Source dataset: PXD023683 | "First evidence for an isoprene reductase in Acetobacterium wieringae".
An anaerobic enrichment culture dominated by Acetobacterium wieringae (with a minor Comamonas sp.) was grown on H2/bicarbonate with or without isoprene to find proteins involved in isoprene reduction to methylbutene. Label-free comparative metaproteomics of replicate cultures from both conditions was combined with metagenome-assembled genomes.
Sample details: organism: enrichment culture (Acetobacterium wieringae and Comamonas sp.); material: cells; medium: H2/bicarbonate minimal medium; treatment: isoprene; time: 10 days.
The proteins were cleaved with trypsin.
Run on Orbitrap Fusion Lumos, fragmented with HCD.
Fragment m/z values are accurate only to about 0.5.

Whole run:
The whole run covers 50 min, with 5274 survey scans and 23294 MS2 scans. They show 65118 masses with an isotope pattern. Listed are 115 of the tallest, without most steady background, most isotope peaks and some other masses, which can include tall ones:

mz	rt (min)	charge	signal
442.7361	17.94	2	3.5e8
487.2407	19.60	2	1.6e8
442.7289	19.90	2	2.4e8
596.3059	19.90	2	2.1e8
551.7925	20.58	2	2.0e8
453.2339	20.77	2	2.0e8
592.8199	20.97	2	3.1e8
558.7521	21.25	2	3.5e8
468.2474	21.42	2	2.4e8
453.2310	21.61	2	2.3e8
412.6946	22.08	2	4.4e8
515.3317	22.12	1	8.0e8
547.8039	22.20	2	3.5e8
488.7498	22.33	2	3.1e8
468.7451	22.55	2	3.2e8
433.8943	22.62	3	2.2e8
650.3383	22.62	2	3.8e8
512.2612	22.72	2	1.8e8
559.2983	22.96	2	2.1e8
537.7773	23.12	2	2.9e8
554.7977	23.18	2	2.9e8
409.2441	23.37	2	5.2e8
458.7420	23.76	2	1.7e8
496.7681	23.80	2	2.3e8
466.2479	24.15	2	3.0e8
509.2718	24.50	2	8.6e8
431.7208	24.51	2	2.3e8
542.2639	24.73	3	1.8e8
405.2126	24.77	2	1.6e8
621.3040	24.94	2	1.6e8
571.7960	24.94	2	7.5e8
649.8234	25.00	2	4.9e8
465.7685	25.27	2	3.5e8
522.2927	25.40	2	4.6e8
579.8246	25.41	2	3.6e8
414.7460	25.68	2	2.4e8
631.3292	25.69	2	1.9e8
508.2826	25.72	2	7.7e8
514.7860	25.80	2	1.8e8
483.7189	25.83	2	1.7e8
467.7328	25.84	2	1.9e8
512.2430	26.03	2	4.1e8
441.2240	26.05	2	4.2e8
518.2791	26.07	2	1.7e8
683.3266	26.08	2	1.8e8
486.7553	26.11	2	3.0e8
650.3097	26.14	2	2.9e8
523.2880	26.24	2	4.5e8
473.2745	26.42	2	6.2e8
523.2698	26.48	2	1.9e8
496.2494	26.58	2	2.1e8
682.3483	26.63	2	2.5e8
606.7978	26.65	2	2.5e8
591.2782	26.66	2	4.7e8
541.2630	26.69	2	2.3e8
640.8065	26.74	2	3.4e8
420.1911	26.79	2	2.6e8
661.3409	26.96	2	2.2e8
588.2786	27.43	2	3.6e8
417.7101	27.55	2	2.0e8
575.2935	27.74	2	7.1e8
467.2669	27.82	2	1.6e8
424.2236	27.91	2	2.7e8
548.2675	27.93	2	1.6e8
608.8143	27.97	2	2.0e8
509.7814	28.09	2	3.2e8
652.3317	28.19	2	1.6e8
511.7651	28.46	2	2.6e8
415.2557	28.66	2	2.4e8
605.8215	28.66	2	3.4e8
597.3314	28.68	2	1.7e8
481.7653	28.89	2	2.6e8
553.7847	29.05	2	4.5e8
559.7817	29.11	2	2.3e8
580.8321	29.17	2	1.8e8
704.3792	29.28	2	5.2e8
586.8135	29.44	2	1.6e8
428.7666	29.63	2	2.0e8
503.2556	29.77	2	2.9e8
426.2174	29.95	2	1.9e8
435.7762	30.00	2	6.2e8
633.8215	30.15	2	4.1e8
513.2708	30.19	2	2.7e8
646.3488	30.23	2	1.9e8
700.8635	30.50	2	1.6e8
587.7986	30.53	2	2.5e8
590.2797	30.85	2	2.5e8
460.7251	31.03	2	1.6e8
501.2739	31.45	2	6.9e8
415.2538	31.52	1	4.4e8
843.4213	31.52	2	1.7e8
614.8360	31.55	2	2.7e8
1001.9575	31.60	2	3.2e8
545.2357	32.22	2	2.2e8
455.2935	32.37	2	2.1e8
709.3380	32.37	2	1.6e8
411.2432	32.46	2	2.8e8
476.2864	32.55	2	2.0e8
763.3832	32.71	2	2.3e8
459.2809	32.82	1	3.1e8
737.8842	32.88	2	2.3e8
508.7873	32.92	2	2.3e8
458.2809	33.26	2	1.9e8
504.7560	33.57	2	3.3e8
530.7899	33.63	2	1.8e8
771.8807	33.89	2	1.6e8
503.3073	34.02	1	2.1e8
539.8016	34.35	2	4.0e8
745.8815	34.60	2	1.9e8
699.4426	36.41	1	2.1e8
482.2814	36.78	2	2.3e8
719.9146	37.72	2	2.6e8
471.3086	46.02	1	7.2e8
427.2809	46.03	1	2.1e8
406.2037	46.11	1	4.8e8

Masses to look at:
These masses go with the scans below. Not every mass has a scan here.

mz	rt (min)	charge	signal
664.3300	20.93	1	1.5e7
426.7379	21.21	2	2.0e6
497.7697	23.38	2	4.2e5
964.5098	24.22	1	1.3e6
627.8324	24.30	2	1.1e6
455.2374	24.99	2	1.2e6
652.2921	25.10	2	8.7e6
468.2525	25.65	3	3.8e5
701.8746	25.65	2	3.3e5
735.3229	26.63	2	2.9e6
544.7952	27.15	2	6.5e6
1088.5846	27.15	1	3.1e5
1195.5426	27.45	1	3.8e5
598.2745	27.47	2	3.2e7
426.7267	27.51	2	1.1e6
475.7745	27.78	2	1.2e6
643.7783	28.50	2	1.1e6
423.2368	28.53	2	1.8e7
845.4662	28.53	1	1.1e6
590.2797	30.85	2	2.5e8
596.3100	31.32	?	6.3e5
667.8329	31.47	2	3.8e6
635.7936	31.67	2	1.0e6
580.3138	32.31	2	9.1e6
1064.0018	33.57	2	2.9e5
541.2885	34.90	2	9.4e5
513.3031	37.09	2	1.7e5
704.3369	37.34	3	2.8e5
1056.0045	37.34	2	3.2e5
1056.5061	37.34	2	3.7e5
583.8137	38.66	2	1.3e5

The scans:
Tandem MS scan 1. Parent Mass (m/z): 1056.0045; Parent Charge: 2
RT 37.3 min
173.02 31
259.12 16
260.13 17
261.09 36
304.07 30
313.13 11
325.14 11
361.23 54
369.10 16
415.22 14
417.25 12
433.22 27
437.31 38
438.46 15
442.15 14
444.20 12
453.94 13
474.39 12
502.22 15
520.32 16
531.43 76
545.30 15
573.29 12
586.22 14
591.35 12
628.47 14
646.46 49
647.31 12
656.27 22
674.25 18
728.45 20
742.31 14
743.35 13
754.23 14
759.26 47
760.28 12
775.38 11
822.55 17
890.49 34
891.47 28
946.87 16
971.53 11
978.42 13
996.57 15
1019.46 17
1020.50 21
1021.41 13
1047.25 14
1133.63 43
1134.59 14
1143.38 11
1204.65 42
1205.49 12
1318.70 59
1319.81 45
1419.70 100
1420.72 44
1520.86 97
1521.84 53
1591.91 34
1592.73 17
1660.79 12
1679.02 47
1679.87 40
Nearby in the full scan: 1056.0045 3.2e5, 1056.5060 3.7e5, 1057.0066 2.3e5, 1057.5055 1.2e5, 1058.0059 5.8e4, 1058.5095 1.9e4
Sequences that fit:
1) TAMESATTNANEMIDGLTLK (0.99)
Matched peaks:
y2: 260.13
y3: 361.23
y4: 474.39
y5: 531.43
y6: 646.46
y7: 759.26
y8: 890.49
y9: 1019.46
y10: 1133.63
y11: 1204.65
y12: 1318.70
y13: 1419.70
y14: 1520.86
y15: 1591.91
y16: 1679.02
b2: 173.02
b3: 304.07
b4: 433.22
b5: 520.32
b6: 591.35
b10: 978.42
y6-H2O: 628.47
y16-H2O: 1660.79
b4-H2O: 415.22
b5-H2O: 502.22
b6-H2O: 573.29
b7-H2O: 674.25
b8-H2O: 775.38
parent-H2O 2+: 1047.25
y6 13C: 647.31
y7 13C: 760.28
y10 13C: 1134.59
y11 13C: 1205.49
y12 13C: 1319.81
y13 13C: 1420.72
y14 13C: 1521.84
y15 13C: 1592.73
y16 13C: 1679.87

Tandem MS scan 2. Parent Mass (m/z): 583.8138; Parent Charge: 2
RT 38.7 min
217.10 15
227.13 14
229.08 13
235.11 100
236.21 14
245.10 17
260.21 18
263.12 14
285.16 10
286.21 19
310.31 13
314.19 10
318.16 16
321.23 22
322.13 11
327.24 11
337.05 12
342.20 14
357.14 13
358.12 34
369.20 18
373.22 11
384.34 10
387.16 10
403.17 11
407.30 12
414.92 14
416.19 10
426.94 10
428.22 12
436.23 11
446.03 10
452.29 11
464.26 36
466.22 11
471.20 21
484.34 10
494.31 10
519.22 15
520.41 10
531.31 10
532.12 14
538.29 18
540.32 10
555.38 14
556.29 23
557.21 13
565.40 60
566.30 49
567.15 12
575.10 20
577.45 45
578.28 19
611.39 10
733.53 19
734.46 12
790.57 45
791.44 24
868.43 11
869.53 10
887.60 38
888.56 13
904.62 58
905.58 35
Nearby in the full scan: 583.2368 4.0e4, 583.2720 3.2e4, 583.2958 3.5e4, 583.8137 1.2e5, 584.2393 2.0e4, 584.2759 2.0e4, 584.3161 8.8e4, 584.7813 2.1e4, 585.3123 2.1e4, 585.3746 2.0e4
Sequences that fit:
1) DFNGGVIGFIK (0.99)
Matched peaks:
y2: 260.21
y3: 407.30
y4: 464.26
y5: 577.45
y7: 733.53
y8: 790.57
y9: 904.62
b2: 263.12
y9-NH3: 887.60
b2-H2O: 245.10
b4-H2O: 416.19
a2: 235.11
parent-H2O 2+: 575.10
y5 13C: 578.28
y7 13C: 734.46
y8 13C: 791.44
y9-NH3 13C: 888.56
y9 13C: 905.58

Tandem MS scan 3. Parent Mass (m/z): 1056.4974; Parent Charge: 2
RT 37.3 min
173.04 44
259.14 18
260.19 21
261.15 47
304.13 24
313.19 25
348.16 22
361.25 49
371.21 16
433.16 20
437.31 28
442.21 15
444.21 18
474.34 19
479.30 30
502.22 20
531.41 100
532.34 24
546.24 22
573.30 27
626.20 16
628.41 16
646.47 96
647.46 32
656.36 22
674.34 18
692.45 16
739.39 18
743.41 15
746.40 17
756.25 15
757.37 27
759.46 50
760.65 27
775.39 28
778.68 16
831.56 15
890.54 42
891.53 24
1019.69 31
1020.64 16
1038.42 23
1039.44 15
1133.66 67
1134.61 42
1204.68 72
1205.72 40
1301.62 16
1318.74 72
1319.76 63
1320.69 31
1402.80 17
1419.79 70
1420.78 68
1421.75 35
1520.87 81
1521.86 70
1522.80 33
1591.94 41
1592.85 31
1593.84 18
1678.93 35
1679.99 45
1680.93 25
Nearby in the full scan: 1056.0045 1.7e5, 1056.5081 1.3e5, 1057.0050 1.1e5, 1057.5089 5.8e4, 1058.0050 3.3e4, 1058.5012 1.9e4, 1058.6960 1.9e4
Relative to scan 1, this peptide measures about 0.99 Da heavier. Shared peaks include that scan's y4, y5, y6, y7, y8, y9, y10 and y11.
Sequences that fit:
1) TAMESATTN[Deamidated]ANEMIDGLTLK (0.60)
2) TAMESATTNAN[Deamidated]EMIDGLTLK (0.25)
3) TAMESATTNANEMIDGLTLK as its M+1 isotope (0.05)
Matched peaks (best match):
y2: 260.19
y3: 361.25
y4: 474.34
y5: 531.41
y6: 646.47
y7: 759.46
y8: 890.54
y9: 1019.69
y10: 1133.66
y11: 1204.68
y12: 1319.76
y13: 1420.78
y15: 1592.85
y16: 1679.99
b2: 173.04
b3: 304.13
b4: 433.16
b7: 692.45
y6-H2O: 628.41
y12-H2O: 1301.62
y13-H2O: 1402.80
y16-H2O 2+: 831.56
b5-H2O: 502.22
b6-H2O: 573.30
b7-H2O: 674.34
b8-H2O: 775.39
y5 13C: 532.34
y6 13C: 647.46
y7 13C: 760.65
y8 13C: 891.53
y9 13C: 1020.64
y10 13C: 1134.61
y11 13C: 1205.72
y12 13C: 1320.69
y13 13C: 1421.75
y15 13C: 1593.84
y16 13C: 1680.93

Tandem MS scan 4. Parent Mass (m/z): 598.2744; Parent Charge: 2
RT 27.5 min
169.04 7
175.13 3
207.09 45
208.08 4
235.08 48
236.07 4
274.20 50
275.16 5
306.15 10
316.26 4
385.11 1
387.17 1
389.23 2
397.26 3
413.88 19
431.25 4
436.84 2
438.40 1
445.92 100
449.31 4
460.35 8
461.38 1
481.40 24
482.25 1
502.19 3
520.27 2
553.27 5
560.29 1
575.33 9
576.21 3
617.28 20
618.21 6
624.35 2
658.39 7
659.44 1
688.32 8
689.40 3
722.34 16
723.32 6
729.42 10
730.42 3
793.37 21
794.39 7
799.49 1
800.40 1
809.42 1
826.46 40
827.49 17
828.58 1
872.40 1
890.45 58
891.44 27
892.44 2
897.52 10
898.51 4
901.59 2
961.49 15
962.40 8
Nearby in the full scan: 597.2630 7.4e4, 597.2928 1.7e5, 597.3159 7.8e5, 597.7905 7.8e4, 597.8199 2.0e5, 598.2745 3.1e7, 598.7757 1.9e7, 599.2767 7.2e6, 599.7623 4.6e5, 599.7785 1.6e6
Sequences that fit:
1) SFAPAM[Oxidation]DADVR (0.99)
Matched peaks:
y1: 175.13
y2: 274.20
y3: 389.23
y4: 460.35
y5: 575.33
y6: 722.34
y7: 793.37
y7 2+: 397.26
y8: 890.45
y8 2+: 445.92
y9: 961.49
y9 2+: 481.40
b2: 235.08
b3: 306.15
a2: 207.09
y4 13C: 461.38
y5 13C: 576.21
y6 13C: 723.32
y7 13C: 794.39
y8 13C: 891.44
y9 13C: 962.40

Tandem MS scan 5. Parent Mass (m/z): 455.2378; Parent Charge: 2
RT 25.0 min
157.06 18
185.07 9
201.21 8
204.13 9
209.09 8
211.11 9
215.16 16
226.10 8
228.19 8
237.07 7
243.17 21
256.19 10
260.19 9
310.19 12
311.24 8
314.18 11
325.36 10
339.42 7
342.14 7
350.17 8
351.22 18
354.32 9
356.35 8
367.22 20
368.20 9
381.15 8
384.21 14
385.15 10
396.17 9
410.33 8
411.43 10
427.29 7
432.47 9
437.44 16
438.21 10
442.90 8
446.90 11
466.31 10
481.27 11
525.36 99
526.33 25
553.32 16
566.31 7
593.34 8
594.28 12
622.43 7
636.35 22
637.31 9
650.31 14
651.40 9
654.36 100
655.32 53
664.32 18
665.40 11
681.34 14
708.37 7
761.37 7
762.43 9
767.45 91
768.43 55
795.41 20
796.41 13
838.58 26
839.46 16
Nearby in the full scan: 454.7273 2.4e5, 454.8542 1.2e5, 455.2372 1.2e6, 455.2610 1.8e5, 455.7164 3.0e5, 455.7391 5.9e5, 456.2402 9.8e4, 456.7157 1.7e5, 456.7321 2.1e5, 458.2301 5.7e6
Sequences that fit:
1) AALEASGYK (0.99)
Matched peaks:
y2: 310.19
y3: 367.22
y5: 525.36
y6: 654.36
y7: 767.45
y7 2+: 384.21
y8: 838.58
b3: 256.19
y3-NH3: 350.17
y6-H2O: 636.35
a3: 228.19
y5 13C: 526.33
y6 13C: 655.32
y7 13C: 768.43
y8 13C: 839.46

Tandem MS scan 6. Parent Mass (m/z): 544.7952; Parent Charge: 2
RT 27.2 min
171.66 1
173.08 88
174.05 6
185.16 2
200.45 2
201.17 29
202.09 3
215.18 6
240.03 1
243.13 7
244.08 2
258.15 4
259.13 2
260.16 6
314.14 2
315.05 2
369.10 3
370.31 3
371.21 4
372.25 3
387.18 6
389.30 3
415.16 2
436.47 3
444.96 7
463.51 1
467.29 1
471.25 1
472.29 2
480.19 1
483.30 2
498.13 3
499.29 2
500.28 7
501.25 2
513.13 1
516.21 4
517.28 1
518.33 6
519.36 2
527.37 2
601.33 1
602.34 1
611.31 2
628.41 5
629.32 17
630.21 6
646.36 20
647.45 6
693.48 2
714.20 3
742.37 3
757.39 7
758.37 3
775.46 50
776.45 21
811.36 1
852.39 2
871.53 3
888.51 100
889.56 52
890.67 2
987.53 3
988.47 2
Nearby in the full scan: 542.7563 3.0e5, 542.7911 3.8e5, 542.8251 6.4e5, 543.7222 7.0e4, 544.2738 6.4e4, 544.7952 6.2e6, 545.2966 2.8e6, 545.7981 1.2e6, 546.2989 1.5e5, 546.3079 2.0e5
Sequences that fit:
1) TVIEQEEIK (0.99)
Matched peaks:
y2: 260.16
y3: 389.30
y4: 518.33
y5: 646.36
y6: 775.46
y7: 888.51
y7 2+: 444.96
y8: 987.53
b2: 201.17
b3: 314.14
y2-NH3: 243.13
y3-H2O: 371.21
y4-H2O: 500.28
y5-H2O: 628.41
y5-NH3: 629.32
y6-H2O: 757.39
y7-NH3: 871.53
a2: 173.08
y4 13C: 519.36
y5-NH3 13C: 630.21
y5 13C: 647.45
y6 13C: 776.45
y7 13C: 889.56
y8 13C: 988.47

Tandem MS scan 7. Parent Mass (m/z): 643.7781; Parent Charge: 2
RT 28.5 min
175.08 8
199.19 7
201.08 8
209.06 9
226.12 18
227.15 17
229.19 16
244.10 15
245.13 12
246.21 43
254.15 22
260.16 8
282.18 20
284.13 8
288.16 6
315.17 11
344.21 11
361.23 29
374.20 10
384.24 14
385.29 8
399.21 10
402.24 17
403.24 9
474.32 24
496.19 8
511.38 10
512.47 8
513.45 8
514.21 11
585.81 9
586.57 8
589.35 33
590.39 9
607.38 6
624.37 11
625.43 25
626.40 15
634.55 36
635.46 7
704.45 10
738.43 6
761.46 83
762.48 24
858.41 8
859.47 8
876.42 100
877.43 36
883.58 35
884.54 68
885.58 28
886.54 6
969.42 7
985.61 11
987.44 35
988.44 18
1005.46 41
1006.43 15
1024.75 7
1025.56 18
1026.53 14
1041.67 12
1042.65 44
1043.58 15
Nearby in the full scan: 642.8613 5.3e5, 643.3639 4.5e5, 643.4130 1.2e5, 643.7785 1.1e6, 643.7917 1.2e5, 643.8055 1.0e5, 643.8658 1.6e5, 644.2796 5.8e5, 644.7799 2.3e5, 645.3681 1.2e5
Sequences that fit:
1) [Gln->pyro-Glu]-QAVEDGDDLDAR (0.99)
Matched peaks:
y1: 175.08
y2: 246.21
y3: 361.23
y4: 474.32
y5: 589.35
y6: 704.45
y7: 761.46
y8: 876.42
y9: 1005.46
b3: 282.18
y2-NH3: 229.19
y3-NH3: 344.21
y8-H2O: 858.41
a3: 254.15
parent-H2O 2+: 634.55
y5 13C: 590.39
y7 13C: 762.48
y8 13C: 877.43
y9 13C: 1006.43

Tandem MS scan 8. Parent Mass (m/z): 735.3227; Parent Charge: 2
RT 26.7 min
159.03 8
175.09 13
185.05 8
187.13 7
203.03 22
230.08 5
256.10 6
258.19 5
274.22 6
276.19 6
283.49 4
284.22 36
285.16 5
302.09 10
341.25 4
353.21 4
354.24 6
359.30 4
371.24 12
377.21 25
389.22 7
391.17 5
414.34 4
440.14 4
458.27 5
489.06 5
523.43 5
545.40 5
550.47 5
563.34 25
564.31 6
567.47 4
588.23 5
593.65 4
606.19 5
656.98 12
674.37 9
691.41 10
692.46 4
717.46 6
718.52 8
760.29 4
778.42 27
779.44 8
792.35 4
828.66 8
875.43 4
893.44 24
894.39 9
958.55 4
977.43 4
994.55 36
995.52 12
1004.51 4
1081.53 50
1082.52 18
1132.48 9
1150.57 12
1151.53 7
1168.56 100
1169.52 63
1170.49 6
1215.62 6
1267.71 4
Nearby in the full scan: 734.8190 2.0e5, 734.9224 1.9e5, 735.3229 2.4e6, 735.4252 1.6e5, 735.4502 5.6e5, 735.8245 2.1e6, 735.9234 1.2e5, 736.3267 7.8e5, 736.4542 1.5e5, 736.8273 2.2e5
Sequences that fit:
1) DSVSSTDSQWTEK (0.99)
Matched peaks:
y2: 276.19
y3: 377.21
y4: 563.34
y5: 691.41
y6: 778.42
y7: 893.44
y8: 994.55
y9: 1081.53
y10: 1168.56
y11: 1267.71
b2: 203.03
b3: 302.09
b4: 389.22
y2-H2O: 258.19
y3-H2O: 359.30
y4-H2O: 545.40
y7-H2O: 875.43
y8-NH3: 977.43
y10-H2O: 1150.57
b2-H2O: 185.05
b3-H2O: 284.22
b4-H2O: 371.24
b5-H2O: 458.27
a2: 175.09
a3: 274.22
y5-NH3 or b7-H2O: 674.37
imm W: 159.03
y4 13C: 564.31
y7 13C: 894.39
y8 13C: 995.52
y9 13C: 1082.52
y10 13C: 1169.52

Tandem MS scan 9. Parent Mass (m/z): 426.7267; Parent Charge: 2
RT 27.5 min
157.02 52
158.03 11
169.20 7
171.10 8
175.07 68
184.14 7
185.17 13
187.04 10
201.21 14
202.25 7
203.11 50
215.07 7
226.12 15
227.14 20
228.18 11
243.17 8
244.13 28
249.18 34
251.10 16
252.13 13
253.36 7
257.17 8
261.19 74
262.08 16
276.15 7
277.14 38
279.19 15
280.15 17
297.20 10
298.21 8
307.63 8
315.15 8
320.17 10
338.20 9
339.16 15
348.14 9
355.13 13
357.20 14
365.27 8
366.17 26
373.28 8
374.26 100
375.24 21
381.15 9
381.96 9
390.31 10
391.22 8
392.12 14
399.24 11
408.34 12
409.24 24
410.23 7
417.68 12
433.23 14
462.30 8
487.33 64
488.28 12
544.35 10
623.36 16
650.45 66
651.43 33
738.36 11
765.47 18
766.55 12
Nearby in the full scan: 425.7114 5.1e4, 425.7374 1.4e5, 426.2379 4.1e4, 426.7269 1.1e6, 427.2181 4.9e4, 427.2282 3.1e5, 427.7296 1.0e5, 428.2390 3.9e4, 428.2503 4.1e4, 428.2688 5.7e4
Sequences that fit:
1) SDYILNK (0.98)
Matched peaks:
y2: 261.19
y3: 374.26
y4: 487.33
y5: 650.45
y6: 765.47
b2: 203.11
b3: 366.17
y2-H2O: 243.17
b2-H2O: 185.17
b3-H2O: 348.14
a2: 175.07
a3: 338.20
y2-NH3 or y4 2+: 244.13
parent-H2O 2+: 417.68
y3 13C: 375.24
y4 13C: 488.28
y5 13C: 651.43

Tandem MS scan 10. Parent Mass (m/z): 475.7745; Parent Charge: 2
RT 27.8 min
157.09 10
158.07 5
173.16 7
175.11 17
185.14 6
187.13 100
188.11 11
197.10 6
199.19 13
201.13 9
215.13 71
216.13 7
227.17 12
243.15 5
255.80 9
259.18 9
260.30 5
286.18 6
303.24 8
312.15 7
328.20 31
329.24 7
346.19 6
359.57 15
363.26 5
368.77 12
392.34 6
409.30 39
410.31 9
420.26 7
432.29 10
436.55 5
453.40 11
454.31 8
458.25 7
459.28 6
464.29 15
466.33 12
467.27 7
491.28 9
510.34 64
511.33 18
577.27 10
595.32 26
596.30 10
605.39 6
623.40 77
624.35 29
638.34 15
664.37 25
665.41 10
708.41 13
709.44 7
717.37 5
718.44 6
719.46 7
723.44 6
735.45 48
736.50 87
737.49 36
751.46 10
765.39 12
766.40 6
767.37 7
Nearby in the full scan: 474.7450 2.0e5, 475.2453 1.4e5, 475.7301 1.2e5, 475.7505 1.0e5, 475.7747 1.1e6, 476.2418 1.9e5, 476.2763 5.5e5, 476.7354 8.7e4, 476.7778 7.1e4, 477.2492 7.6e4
Sequences that fit:
1) VDILTPHR (0.85)
Matched peaks:
y1: 175.11
y3: 409.30
y4: 510.34
y4 2+: 255.80
y5: 623.40
y6: 736.50
y6 2+: 368.77
b2: 215.13
b3: 328.20
y1-H2O: 157.09
y5-H2O: 605.39
y6-H2O: 718.44
y6-NH3: 719.46
b2-H2O: 197.10
a2: 187.13
y3 13C: 410.31
y4 13C: 511.33
y5 13C: 624.35
y6 13C: 737.49

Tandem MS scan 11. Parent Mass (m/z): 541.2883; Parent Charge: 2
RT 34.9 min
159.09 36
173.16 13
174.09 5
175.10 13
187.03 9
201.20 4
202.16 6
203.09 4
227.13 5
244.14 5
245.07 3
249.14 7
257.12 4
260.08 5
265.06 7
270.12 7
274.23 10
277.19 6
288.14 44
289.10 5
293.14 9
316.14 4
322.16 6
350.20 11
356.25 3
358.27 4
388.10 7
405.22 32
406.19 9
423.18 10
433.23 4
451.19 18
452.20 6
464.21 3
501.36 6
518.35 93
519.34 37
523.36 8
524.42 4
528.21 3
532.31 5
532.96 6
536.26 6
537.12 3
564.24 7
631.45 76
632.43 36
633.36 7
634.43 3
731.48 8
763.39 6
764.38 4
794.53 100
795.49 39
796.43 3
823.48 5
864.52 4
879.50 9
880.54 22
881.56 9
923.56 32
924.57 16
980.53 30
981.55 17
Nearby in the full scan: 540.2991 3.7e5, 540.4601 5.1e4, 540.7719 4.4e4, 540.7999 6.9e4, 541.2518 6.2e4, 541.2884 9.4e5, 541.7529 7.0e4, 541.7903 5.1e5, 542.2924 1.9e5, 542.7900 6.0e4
Sequences that fit:
1) TGEYILMVR (0.99)
Matched peaks:
y1: 175.10
y2: 274.23
y3: 405.22
y4: 518.35
y5: 631.45
y6: 794.53
y7: 923.56
y8: 980.53
b2: 159.09
b3: 288.14
b4: 451.19
b5: 564.24
y2-NH3: 257.12
y4-NH3: 501.36
b3-H2O: 270.12
b4-H2O: 433.23
a3: 260.08
a4: 423.18
a5: 536.26
a8: 879.50
parent-H2O 2+: 532.31
y3 13C: 406.19
b4 13C: 452.20
y4 13C: 519.34
y5 13C: 632.43
y6 13C: 795.49
y7 13C: 924.57
y8 13C: 981.55

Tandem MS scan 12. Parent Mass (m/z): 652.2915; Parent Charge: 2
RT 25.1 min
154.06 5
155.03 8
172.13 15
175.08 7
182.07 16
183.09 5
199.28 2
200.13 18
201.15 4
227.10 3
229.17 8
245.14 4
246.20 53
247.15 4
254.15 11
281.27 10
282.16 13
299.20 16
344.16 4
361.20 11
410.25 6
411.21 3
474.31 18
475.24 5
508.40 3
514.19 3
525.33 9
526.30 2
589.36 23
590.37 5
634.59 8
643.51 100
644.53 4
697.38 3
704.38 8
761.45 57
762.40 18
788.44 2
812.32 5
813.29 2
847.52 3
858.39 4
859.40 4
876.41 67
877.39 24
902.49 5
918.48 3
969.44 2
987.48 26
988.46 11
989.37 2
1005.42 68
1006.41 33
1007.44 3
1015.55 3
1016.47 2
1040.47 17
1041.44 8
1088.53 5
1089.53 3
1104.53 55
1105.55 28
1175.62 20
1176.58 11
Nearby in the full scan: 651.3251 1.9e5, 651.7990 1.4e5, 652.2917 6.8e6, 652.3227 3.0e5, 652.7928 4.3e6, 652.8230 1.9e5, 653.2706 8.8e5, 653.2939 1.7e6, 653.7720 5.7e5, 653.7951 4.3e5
Relative to scan 7, this peptide measures about 17.03 Da heavier. The peaks in common include scan 7's y2, y3, y4, y5, y6, y7, y8 and y9. Shifted by that mass: that scan's b3 to 299.20.
Sequences that fit:
1) QAVEDGDDLDAR (0.99)
Matched peaks:
y1: 175.08
y2: 246.20
y3: 361.20
y4: 474.31
y5: 589.36
y6: 704.38
y7: 761.45
y8: 876.41
y9: 1005.42
y10: 1104.53
y11: 1175.62
b2: 200.13
b3: 299.20
y2-NH3: 229.17
y3-NH3: 344.16
y8-H2O: 858.39
y9-H2O: 987.48
b2-H2O: 182.07
b3-H2O: 281.27
b3-NH3: 282.16
b4-H2O: 410.25
b5-H2O: 525.33
b7-H2O: 697.38
b8-H2O: 812.32
b10-H2O: 1040.47
a2: 172.13
parent-H2O 2+: 643.51
y4 13C: 475.24
y5 13C: 590.37
y7 13C: 762.40
y8 13C: 877.39
y9 13C: 1006.41
y10 13C: 1105.55
y11 13C: 1176.58

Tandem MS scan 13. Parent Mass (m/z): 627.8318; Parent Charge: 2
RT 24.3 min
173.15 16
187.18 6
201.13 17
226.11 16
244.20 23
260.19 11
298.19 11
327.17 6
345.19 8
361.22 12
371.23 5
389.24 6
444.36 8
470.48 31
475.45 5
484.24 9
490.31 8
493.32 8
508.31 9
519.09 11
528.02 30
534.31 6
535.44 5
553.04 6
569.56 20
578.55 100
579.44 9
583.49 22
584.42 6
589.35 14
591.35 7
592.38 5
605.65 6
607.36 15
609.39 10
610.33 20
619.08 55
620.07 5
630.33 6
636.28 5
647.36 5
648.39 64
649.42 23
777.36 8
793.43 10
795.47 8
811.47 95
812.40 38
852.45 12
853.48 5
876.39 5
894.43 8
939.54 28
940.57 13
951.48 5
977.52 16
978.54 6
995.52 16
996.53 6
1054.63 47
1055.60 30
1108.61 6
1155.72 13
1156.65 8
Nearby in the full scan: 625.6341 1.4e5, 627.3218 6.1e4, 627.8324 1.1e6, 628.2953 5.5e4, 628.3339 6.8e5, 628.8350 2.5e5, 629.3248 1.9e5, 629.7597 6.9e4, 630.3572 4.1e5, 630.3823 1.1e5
Sequences that fit:
1) VTDKYGTETIK (0.99)
Matched peaks:
y2: 260.19
y3: 361.22
y4: 490.31
y5: 591.35
y6: 648.39
y7: 811.47
y8: 939.54
y8 2+: 470.48
y9: 1054.63
y9 2+: 528.02
y10: 1155.72
y10 2+: 578.55
b2: 201.13
b4: 444.36
b5: 607.36
b8: 894.43
b9: 995.52
b10: 1108.61
y6-H2O: 630.33
y7-H2O: 793.43
y10-H2O 2+: 569.56
b3-H2O: 298.19
b5-H2O: 589.35
b6-NH3: 647.36
b8-H2O: 876.39
b9-H2O: 977.52
a2: 173.15
a6: 636.28
parent-H2O 2+: 619.08
y6 13C: 649.42
y7 13C: 812.40
y8 13C: 940.57
b9 13C: 996.53
y9 13C: 1055.60
y10 13C: 1156.65

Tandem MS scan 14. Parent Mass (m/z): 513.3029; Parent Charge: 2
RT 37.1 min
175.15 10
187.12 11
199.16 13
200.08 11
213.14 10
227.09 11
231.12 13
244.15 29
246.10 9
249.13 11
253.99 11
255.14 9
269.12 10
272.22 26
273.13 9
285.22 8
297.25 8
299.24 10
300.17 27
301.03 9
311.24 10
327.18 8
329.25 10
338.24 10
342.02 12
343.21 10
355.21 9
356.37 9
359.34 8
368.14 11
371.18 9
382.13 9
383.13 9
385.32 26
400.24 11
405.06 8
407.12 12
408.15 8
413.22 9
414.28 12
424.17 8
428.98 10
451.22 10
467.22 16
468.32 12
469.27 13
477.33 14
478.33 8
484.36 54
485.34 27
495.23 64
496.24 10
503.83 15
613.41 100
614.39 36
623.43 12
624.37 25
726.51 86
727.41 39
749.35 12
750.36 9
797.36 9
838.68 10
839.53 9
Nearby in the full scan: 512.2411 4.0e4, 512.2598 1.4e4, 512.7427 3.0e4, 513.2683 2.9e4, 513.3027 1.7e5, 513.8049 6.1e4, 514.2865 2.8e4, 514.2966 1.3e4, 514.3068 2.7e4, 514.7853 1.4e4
Sequences that fit:
1) ADILEVIPR (0.99)
Matched peaks:
y1: 175.15
y3: 385.32
y4: 484.36
y5: 613.41
y6: 726.51
y7: 839.53
b2: 187.12
b3: 300.17
b4: 413.22
b6-H2O: 623.43
y2 or a3: 272.22
y5 13C: 614.39
y6 13C: 727.41

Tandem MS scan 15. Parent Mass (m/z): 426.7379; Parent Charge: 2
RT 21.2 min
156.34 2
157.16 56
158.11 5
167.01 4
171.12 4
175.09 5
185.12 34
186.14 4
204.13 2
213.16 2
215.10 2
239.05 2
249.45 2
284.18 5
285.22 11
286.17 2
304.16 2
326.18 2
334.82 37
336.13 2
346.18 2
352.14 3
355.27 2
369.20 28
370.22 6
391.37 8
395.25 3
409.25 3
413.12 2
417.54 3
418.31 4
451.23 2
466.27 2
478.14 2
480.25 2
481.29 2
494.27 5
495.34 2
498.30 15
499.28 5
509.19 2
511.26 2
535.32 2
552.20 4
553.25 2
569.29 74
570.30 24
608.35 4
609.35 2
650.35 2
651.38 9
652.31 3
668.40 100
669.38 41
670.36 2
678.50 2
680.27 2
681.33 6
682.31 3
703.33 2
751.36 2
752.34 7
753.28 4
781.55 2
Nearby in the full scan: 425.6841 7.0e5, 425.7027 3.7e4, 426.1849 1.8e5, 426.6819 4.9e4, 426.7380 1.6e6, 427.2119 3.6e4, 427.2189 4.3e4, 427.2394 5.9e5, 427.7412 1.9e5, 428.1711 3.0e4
Sequences that fit:
1) AIVGHAER (0.85)
Matched peaks:
y1: 175.09
y5: 569.29
y5 2+: 285.22
y6: 668.40
y6 2+: 334.82
y7: 781.55
y7 2+: 391.37
b2: 185.12
b3: 284.18
y4-H2O: 494.27
y5-NH3: 552.20
y6-NH3: 651.38
b2-H2O: 167.01
a2: 157.16
y4-H2O 13C: 495.34
y5-NH3 13C: 553.25
y5 13C: 570.30
y6-NH3 13C: 652.31
y6 13C: 669.38

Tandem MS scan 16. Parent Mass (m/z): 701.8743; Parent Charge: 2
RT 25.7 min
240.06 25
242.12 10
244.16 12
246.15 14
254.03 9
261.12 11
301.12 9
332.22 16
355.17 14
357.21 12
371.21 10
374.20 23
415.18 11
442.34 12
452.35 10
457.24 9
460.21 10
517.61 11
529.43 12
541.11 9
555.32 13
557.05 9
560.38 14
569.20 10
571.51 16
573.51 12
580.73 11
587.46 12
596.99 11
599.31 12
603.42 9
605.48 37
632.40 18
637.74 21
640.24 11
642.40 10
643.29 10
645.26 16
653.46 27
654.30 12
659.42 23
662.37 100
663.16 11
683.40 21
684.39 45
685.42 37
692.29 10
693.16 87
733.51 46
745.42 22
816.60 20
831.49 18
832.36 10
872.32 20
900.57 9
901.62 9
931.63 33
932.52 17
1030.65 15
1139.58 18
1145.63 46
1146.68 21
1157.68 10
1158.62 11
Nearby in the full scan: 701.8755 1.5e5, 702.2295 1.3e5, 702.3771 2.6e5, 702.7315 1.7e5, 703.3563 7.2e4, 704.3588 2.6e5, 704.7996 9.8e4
Sequences that fit:
1) EKDVDALKEEVK (0.99)
Matched peaks:
y2: 246.15
y5: 632.40
y6: 745.42
y7: 816.60
y8: 931.63
y9: 1030.65
y10: 1145.63
y10 2+: 573.51
b5: 587.46
b10: 1157.68
y3-H2O: 357.21
b2-H2O: 240.06
b3-H2O: 355.17
b5-H2O: 569.20
b6-H2O: 640.24
b10-H2O: 1139.58
parent-H2O 2+: 693.16
y8 13C: 932.52
y10 13C: 1146.68

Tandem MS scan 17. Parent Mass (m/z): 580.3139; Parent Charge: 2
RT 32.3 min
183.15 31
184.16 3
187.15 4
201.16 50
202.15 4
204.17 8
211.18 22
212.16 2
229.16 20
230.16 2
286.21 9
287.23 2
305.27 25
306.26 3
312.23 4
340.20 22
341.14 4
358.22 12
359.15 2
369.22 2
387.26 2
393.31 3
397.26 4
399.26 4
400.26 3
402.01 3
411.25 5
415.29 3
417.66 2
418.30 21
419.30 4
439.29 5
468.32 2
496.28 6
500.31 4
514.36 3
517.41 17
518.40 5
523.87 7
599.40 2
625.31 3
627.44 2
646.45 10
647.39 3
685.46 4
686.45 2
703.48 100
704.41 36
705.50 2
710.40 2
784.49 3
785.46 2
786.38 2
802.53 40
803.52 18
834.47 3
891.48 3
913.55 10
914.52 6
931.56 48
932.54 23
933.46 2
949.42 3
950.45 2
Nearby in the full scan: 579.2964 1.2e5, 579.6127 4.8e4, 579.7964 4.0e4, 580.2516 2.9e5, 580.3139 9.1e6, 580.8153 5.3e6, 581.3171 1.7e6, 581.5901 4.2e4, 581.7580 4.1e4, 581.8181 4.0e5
Sequences that fit:
1) EVEVGEVLTGK (0.99)
Matched peaks:
y2: 204.17
y3: 305.27
y4: 418.30
y5: 517.41
y6: 646.45
y7: 703.48
y8: 802.53
y9: 931.56
b2: 229.16
b3: 358.22
b5: 514.36
y2-NH3: 187.15
y5-NH3: 500.31
y7-H2O: 685.46
y8-H2O: 784.49
y9-H2O: 913.55
b2-H2O: 211.18
b3-H2O: 340.20
b4-H2O: 439.29
b5-H2O: 496.28
b6-H2O: 625.31
a2: 201.16
b3 13C: 359.15
y4 13C: 419.30
y5 13C: 518.40
y6 13C: 647.39
y7 13C: 704.41
y8 13C: 803.52
y9 13C: 932.54

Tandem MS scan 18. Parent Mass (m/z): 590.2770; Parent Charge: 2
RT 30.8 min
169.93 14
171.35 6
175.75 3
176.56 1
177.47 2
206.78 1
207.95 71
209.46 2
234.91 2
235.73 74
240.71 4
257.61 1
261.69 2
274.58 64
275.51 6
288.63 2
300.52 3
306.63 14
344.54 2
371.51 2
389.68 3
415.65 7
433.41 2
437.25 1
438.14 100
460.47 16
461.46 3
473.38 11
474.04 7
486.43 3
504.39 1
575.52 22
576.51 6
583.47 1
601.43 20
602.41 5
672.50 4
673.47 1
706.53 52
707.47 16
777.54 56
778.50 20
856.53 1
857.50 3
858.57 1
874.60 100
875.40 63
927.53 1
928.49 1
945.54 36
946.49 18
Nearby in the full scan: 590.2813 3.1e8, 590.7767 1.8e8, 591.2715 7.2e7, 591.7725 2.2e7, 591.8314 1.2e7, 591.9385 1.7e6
Compared with scan 4, this peptide measures about 15.99 Da lighter. Recurring here: scan 4's b3, y2, y4 and y5. Shifted by that mass, divided by the ion's charge: scan 4's y6 to 706.53, y7 to 777.54, y8 to 874.60, y8 2+ to 438.14, y9 to 945.54.
Sequences that fit:
1) SFAPAMDADVR (0.99)
Matched peaks:
y2: 274.58
y4: 460.47
y5: 575.52
y6: 706.53
y7: 777.54
y8: 874.60
y8 2+: 438.14
y9: 945.54
y9 2+: 473.38
b3: 306.63
y8-NH3: 857.50
y4 13C: 461.46
y5 13C: 576.51
y6 13C: 707.47
y7 13C: 778.50
y8-NH3 13C: 858.57
y9 13C: 946.49

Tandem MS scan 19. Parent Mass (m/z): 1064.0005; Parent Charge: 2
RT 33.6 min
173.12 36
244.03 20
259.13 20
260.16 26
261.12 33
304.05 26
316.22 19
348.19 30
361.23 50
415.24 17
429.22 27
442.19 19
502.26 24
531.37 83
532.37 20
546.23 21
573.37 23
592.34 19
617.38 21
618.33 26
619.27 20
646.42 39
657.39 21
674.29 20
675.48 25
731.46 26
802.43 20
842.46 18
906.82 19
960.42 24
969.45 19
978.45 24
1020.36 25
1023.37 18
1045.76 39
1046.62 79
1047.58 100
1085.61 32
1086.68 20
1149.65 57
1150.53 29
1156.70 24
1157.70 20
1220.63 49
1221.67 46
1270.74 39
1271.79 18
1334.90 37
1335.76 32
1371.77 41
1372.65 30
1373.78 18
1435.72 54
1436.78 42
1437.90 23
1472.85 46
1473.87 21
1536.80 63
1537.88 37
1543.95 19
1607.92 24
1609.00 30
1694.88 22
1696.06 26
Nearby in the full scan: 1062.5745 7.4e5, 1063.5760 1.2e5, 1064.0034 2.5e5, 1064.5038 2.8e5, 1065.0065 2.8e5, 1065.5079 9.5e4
Against scan 1, this peptide measures about 15.99 Da heavier. Recurring here: that scan's b2, b3, b10, y2, y3, y5 and y6. Moved by the same mass: that scan's y10 to 1149.65, y11 to 1220.63, y13 to 1435.72, y14 to 1536.80, y15 to 1607.92.
Sequences that fit:
1) TAMESATTNANEM[Oxidation]IDGLTLK (0.99)
Matched peaks:
y2: 260.16
y3: 361.23
y5: 531.37
y6: 646.42
y10: 1149.65
y11: 1220.63
y13: 1435.72
y14: 1536.80
y15: 1607.92
y16: 1694.88
b2: 173.12
b3: 304.05
b10: 978.45
b4-H2O: 415.24
b5-H2O: 502.26
b6-H2O: 573.37
b7-H2O: 674.29
b10-H2O: 960.42
y5 13C: 532.37
y10 13C: 1150.53
y11 13C: 1221.67
y13 13C: 1436.78
y14 13C: 1537.88
y15 13C: 1609.00
y16 13C: 1696.06

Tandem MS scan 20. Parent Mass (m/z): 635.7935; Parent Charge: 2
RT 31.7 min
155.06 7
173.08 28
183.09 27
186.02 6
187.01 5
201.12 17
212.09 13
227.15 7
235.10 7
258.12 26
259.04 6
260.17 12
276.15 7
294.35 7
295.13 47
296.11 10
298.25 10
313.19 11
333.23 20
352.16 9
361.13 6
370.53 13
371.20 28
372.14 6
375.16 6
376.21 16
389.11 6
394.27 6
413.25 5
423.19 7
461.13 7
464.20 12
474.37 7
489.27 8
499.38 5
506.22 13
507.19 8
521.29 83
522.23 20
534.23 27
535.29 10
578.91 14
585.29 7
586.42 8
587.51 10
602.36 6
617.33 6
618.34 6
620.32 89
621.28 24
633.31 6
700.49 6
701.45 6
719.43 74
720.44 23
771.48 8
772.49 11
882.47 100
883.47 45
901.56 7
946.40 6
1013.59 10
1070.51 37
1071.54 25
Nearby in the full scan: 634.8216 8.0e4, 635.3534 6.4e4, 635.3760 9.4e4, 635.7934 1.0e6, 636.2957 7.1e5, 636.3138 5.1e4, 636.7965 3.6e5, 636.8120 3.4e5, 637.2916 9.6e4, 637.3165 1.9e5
Sequences that fit:
1) EAGMYVVGMGEK (0.99)
Matched peaks:
y2: 276.15
y3: 333.23
y4: 464.20
y5: 521.29
y6: 620.32
y7: 719.43
y8: 882.47
y9: 1013.59
y10: 1070.51
b2: 201.12
b3: 258.12
b4: 389.11
y6-H2O: 602.36
y7-H2O: 701.45
b2-H2O: 183.09
b4-H2O: 371.20
b5-H2O: 534.23
b6-H2O: 633.31
a2: 173.08
a4: 361.13
y5 13C: 522.23
b5-H2O 13C: 535.29
y6 13C: 621.28
y7 13C: 720.44
y8 13C: 883.47
y10 13C: 1071.54

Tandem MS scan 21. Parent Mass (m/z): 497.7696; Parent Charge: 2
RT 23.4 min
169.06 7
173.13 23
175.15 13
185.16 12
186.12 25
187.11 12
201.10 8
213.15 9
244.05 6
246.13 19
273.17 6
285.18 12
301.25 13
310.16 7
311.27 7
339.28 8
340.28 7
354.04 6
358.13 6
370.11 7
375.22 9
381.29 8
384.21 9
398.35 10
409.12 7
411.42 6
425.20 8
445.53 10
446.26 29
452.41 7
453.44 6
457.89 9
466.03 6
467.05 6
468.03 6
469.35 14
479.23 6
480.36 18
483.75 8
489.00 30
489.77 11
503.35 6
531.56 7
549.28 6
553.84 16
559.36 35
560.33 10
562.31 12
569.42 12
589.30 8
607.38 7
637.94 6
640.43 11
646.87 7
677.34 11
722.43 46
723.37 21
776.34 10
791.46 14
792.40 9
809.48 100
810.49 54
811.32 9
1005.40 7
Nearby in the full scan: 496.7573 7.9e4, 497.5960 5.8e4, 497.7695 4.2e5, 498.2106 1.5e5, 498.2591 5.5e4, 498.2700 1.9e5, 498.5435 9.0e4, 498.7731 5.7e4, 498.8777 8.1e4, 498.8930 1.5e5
Sequences that fit:
1) GKSYIAEAR (0.99)
Matched peaks:
y1: 175.15
y2: 246.13
y3: 375.22
y4: 446.26
y5: 559.36
y6: 722.43
y7: 809.48
y8 2+: 469.35
b2: 186.12
b3: 273.17
b5: 549.28
y3-NH3: 358.13
y7-H2O: 791.46
b2-NH3: 169.06
parent-H2O 2+: 489.00
y5 13C: 560.33
y6 13C: 723.37
y7 13C: 810.49

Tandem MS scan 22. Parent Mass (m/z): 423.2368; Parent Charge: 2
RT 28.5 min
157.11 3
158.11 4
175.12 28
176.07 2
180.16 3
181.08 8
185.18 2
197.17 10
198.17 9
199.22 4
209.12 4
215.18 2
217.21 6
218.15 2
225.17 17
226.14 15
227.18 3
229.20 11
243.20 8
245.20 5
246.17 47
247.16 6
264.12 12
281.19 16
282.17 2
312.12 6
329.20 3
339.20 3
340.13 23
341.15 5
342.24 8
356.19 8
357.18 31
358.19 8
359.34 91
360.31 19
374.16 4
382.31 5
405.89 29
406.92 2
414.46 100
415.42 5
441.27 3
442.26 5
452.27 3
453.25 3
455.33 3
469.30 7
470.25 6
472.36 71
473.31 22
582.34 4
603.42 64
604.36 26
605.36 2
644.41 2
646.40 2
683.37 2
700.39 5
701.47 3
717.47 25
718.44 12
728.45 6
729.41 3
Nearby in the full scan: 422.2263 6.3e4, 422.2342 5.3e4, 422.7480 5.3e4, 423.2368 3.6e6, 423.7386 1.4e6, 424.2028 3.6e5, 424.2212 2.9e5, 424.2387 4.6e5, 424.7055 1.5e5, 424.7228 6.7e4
Sequences that fit:
1) QNMLIAR (0.99)
Matched peaks:
y1: 175.12
y2: 246.17
y3: 359.34
y4: 472.36
y5: 603.42
y6: 717.47
b2: 243.20
b3: 374.16
y1-H2O: 157.11
y1-NH3: 158.11
y2-NH3: 229.20
y3-NH3: 342.24
y4-NH3: 455.33
y6-NH3: 700.39
b2-H2O: 225.17
b3-H2O: 356.19
b3-NH3: 357.18
b4-H2O: 469.30
b5-H2O: 582.34
a2: 215.18
parent-H2O 2+: 414.46
b3-NH3 13C: 358.19
y3 13C: 360.31
y4 13C: 473.31
y5 13C: 604.36
y6-NH3 13C: 701.47
y6 13C: 718.44

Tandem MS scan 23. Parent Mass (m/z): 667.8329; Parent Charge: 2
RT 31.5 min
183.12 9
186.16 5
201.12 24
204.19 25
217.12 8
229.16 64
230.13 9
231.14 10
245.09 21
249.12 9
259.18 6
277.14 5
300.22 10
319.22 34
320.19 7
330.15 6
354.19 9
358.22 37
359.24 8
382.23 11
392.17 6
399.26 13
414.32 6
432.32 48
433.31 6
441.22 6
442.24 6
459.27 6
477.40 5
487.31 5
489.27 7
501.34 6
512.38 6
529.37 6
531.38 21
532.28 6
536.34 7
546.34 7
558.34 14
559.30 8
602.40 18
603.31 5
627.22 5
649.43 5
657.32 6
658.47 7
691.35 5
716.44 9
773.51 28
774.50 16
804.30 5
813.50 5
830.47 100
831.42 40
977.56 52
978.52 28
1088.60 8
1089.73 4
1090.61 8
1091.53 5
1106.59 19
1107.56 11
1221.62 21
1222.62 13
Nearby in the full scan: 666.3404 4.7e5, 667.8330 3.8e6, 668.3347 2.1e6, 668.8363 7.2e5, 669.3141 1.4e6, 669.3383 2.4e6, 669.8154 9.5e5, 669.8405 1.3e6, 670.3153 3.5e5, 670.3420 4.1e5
Sequences that fit:
1) LDEFGGNAVIDGK (0.99)
Matched peaks:
y2: 204.19
y3: 319.22
y4: 432.32
y5: 531.38
y6: 602.40
y7: 716.44
y8: 773.51
y9: 830.47
y10: 977.56
y10 2+: 489.27
y11: 1106.59
y12: 1221.62
b2: 229.16
b3: 358.22
b8: 804.30
y2-H2O: 186.16
y4-H2O: 414.32
y9-NH3: 813.50
y11-H2O: 1088.60
b4-H2O: 487.31
a2: 201.12
a3: 330.15
a4: 477.40
b3 13C: 359.24
y4 13C: 433.31
y5 13C: 532.28
y6 13C: 603.31
y8 13C: 774.50
y9 13C: 831.42
y10 13C: 978.52
y11-H2O 13C: 1089.73
y11 13C: 1107.56
y12 13C: 1222.62

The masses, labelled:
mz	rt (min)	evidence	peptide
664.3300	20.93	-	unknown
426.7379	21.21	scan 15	AIVGHAER
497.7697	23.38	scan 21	GKSYIAEAR
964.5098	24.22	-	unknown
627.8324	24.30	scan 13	VTDKYGTETIK
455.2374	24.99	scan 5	AALEASGYK
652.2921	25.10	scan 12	QAVEDGDDLDAR
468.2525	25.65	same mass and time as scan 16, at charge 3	EKDVDALKEEVK
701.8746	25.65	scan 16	EKDVDALKEEVK
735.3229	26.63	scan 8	DSVSSTDSQWTEK
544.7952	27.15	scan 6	TVIEQEEIK
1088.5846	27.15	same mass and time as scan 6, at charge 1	TVIEQEEIK
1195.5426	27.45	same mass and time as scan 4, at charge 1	SFAPAM[Oxidation]DADVR
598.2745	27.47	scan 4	SFAPAM[Oxidation]DADVR
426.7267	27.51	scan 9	SDYILNK
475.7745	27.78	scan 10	VDILTPHR
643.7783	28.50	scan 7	[Gln->pyro-Glu]-QAVEDGDDLDAR
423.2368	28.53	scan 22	QNMLIAR
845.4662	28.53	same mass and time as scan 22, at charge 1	QNMLIAR
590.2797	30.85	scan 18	SFAPAMDADVR
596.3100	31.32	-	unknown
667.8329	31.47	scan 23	LDEFGGNAVIDGK
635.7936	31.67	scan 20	EAGMYVVGMGEK
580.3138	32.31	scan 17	EVEVGEVLTGK
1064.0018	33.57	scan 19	TAMESATTNANEM[Oxidation]IDGLTLK
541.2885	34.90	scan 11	TGEYILMVR
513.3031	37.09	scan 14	ADILEVIPR
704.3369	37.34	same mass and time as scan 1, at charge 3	TAMESATTNANEMIDGLTLK
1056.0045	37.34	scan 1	TAMESATTNANEMIDGLTLK
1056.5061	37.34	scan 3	TAMESATTN[Deamidated]ANEMIDGLTLK (modification uncertain)
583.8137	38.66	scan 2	DFNGGVIGFIK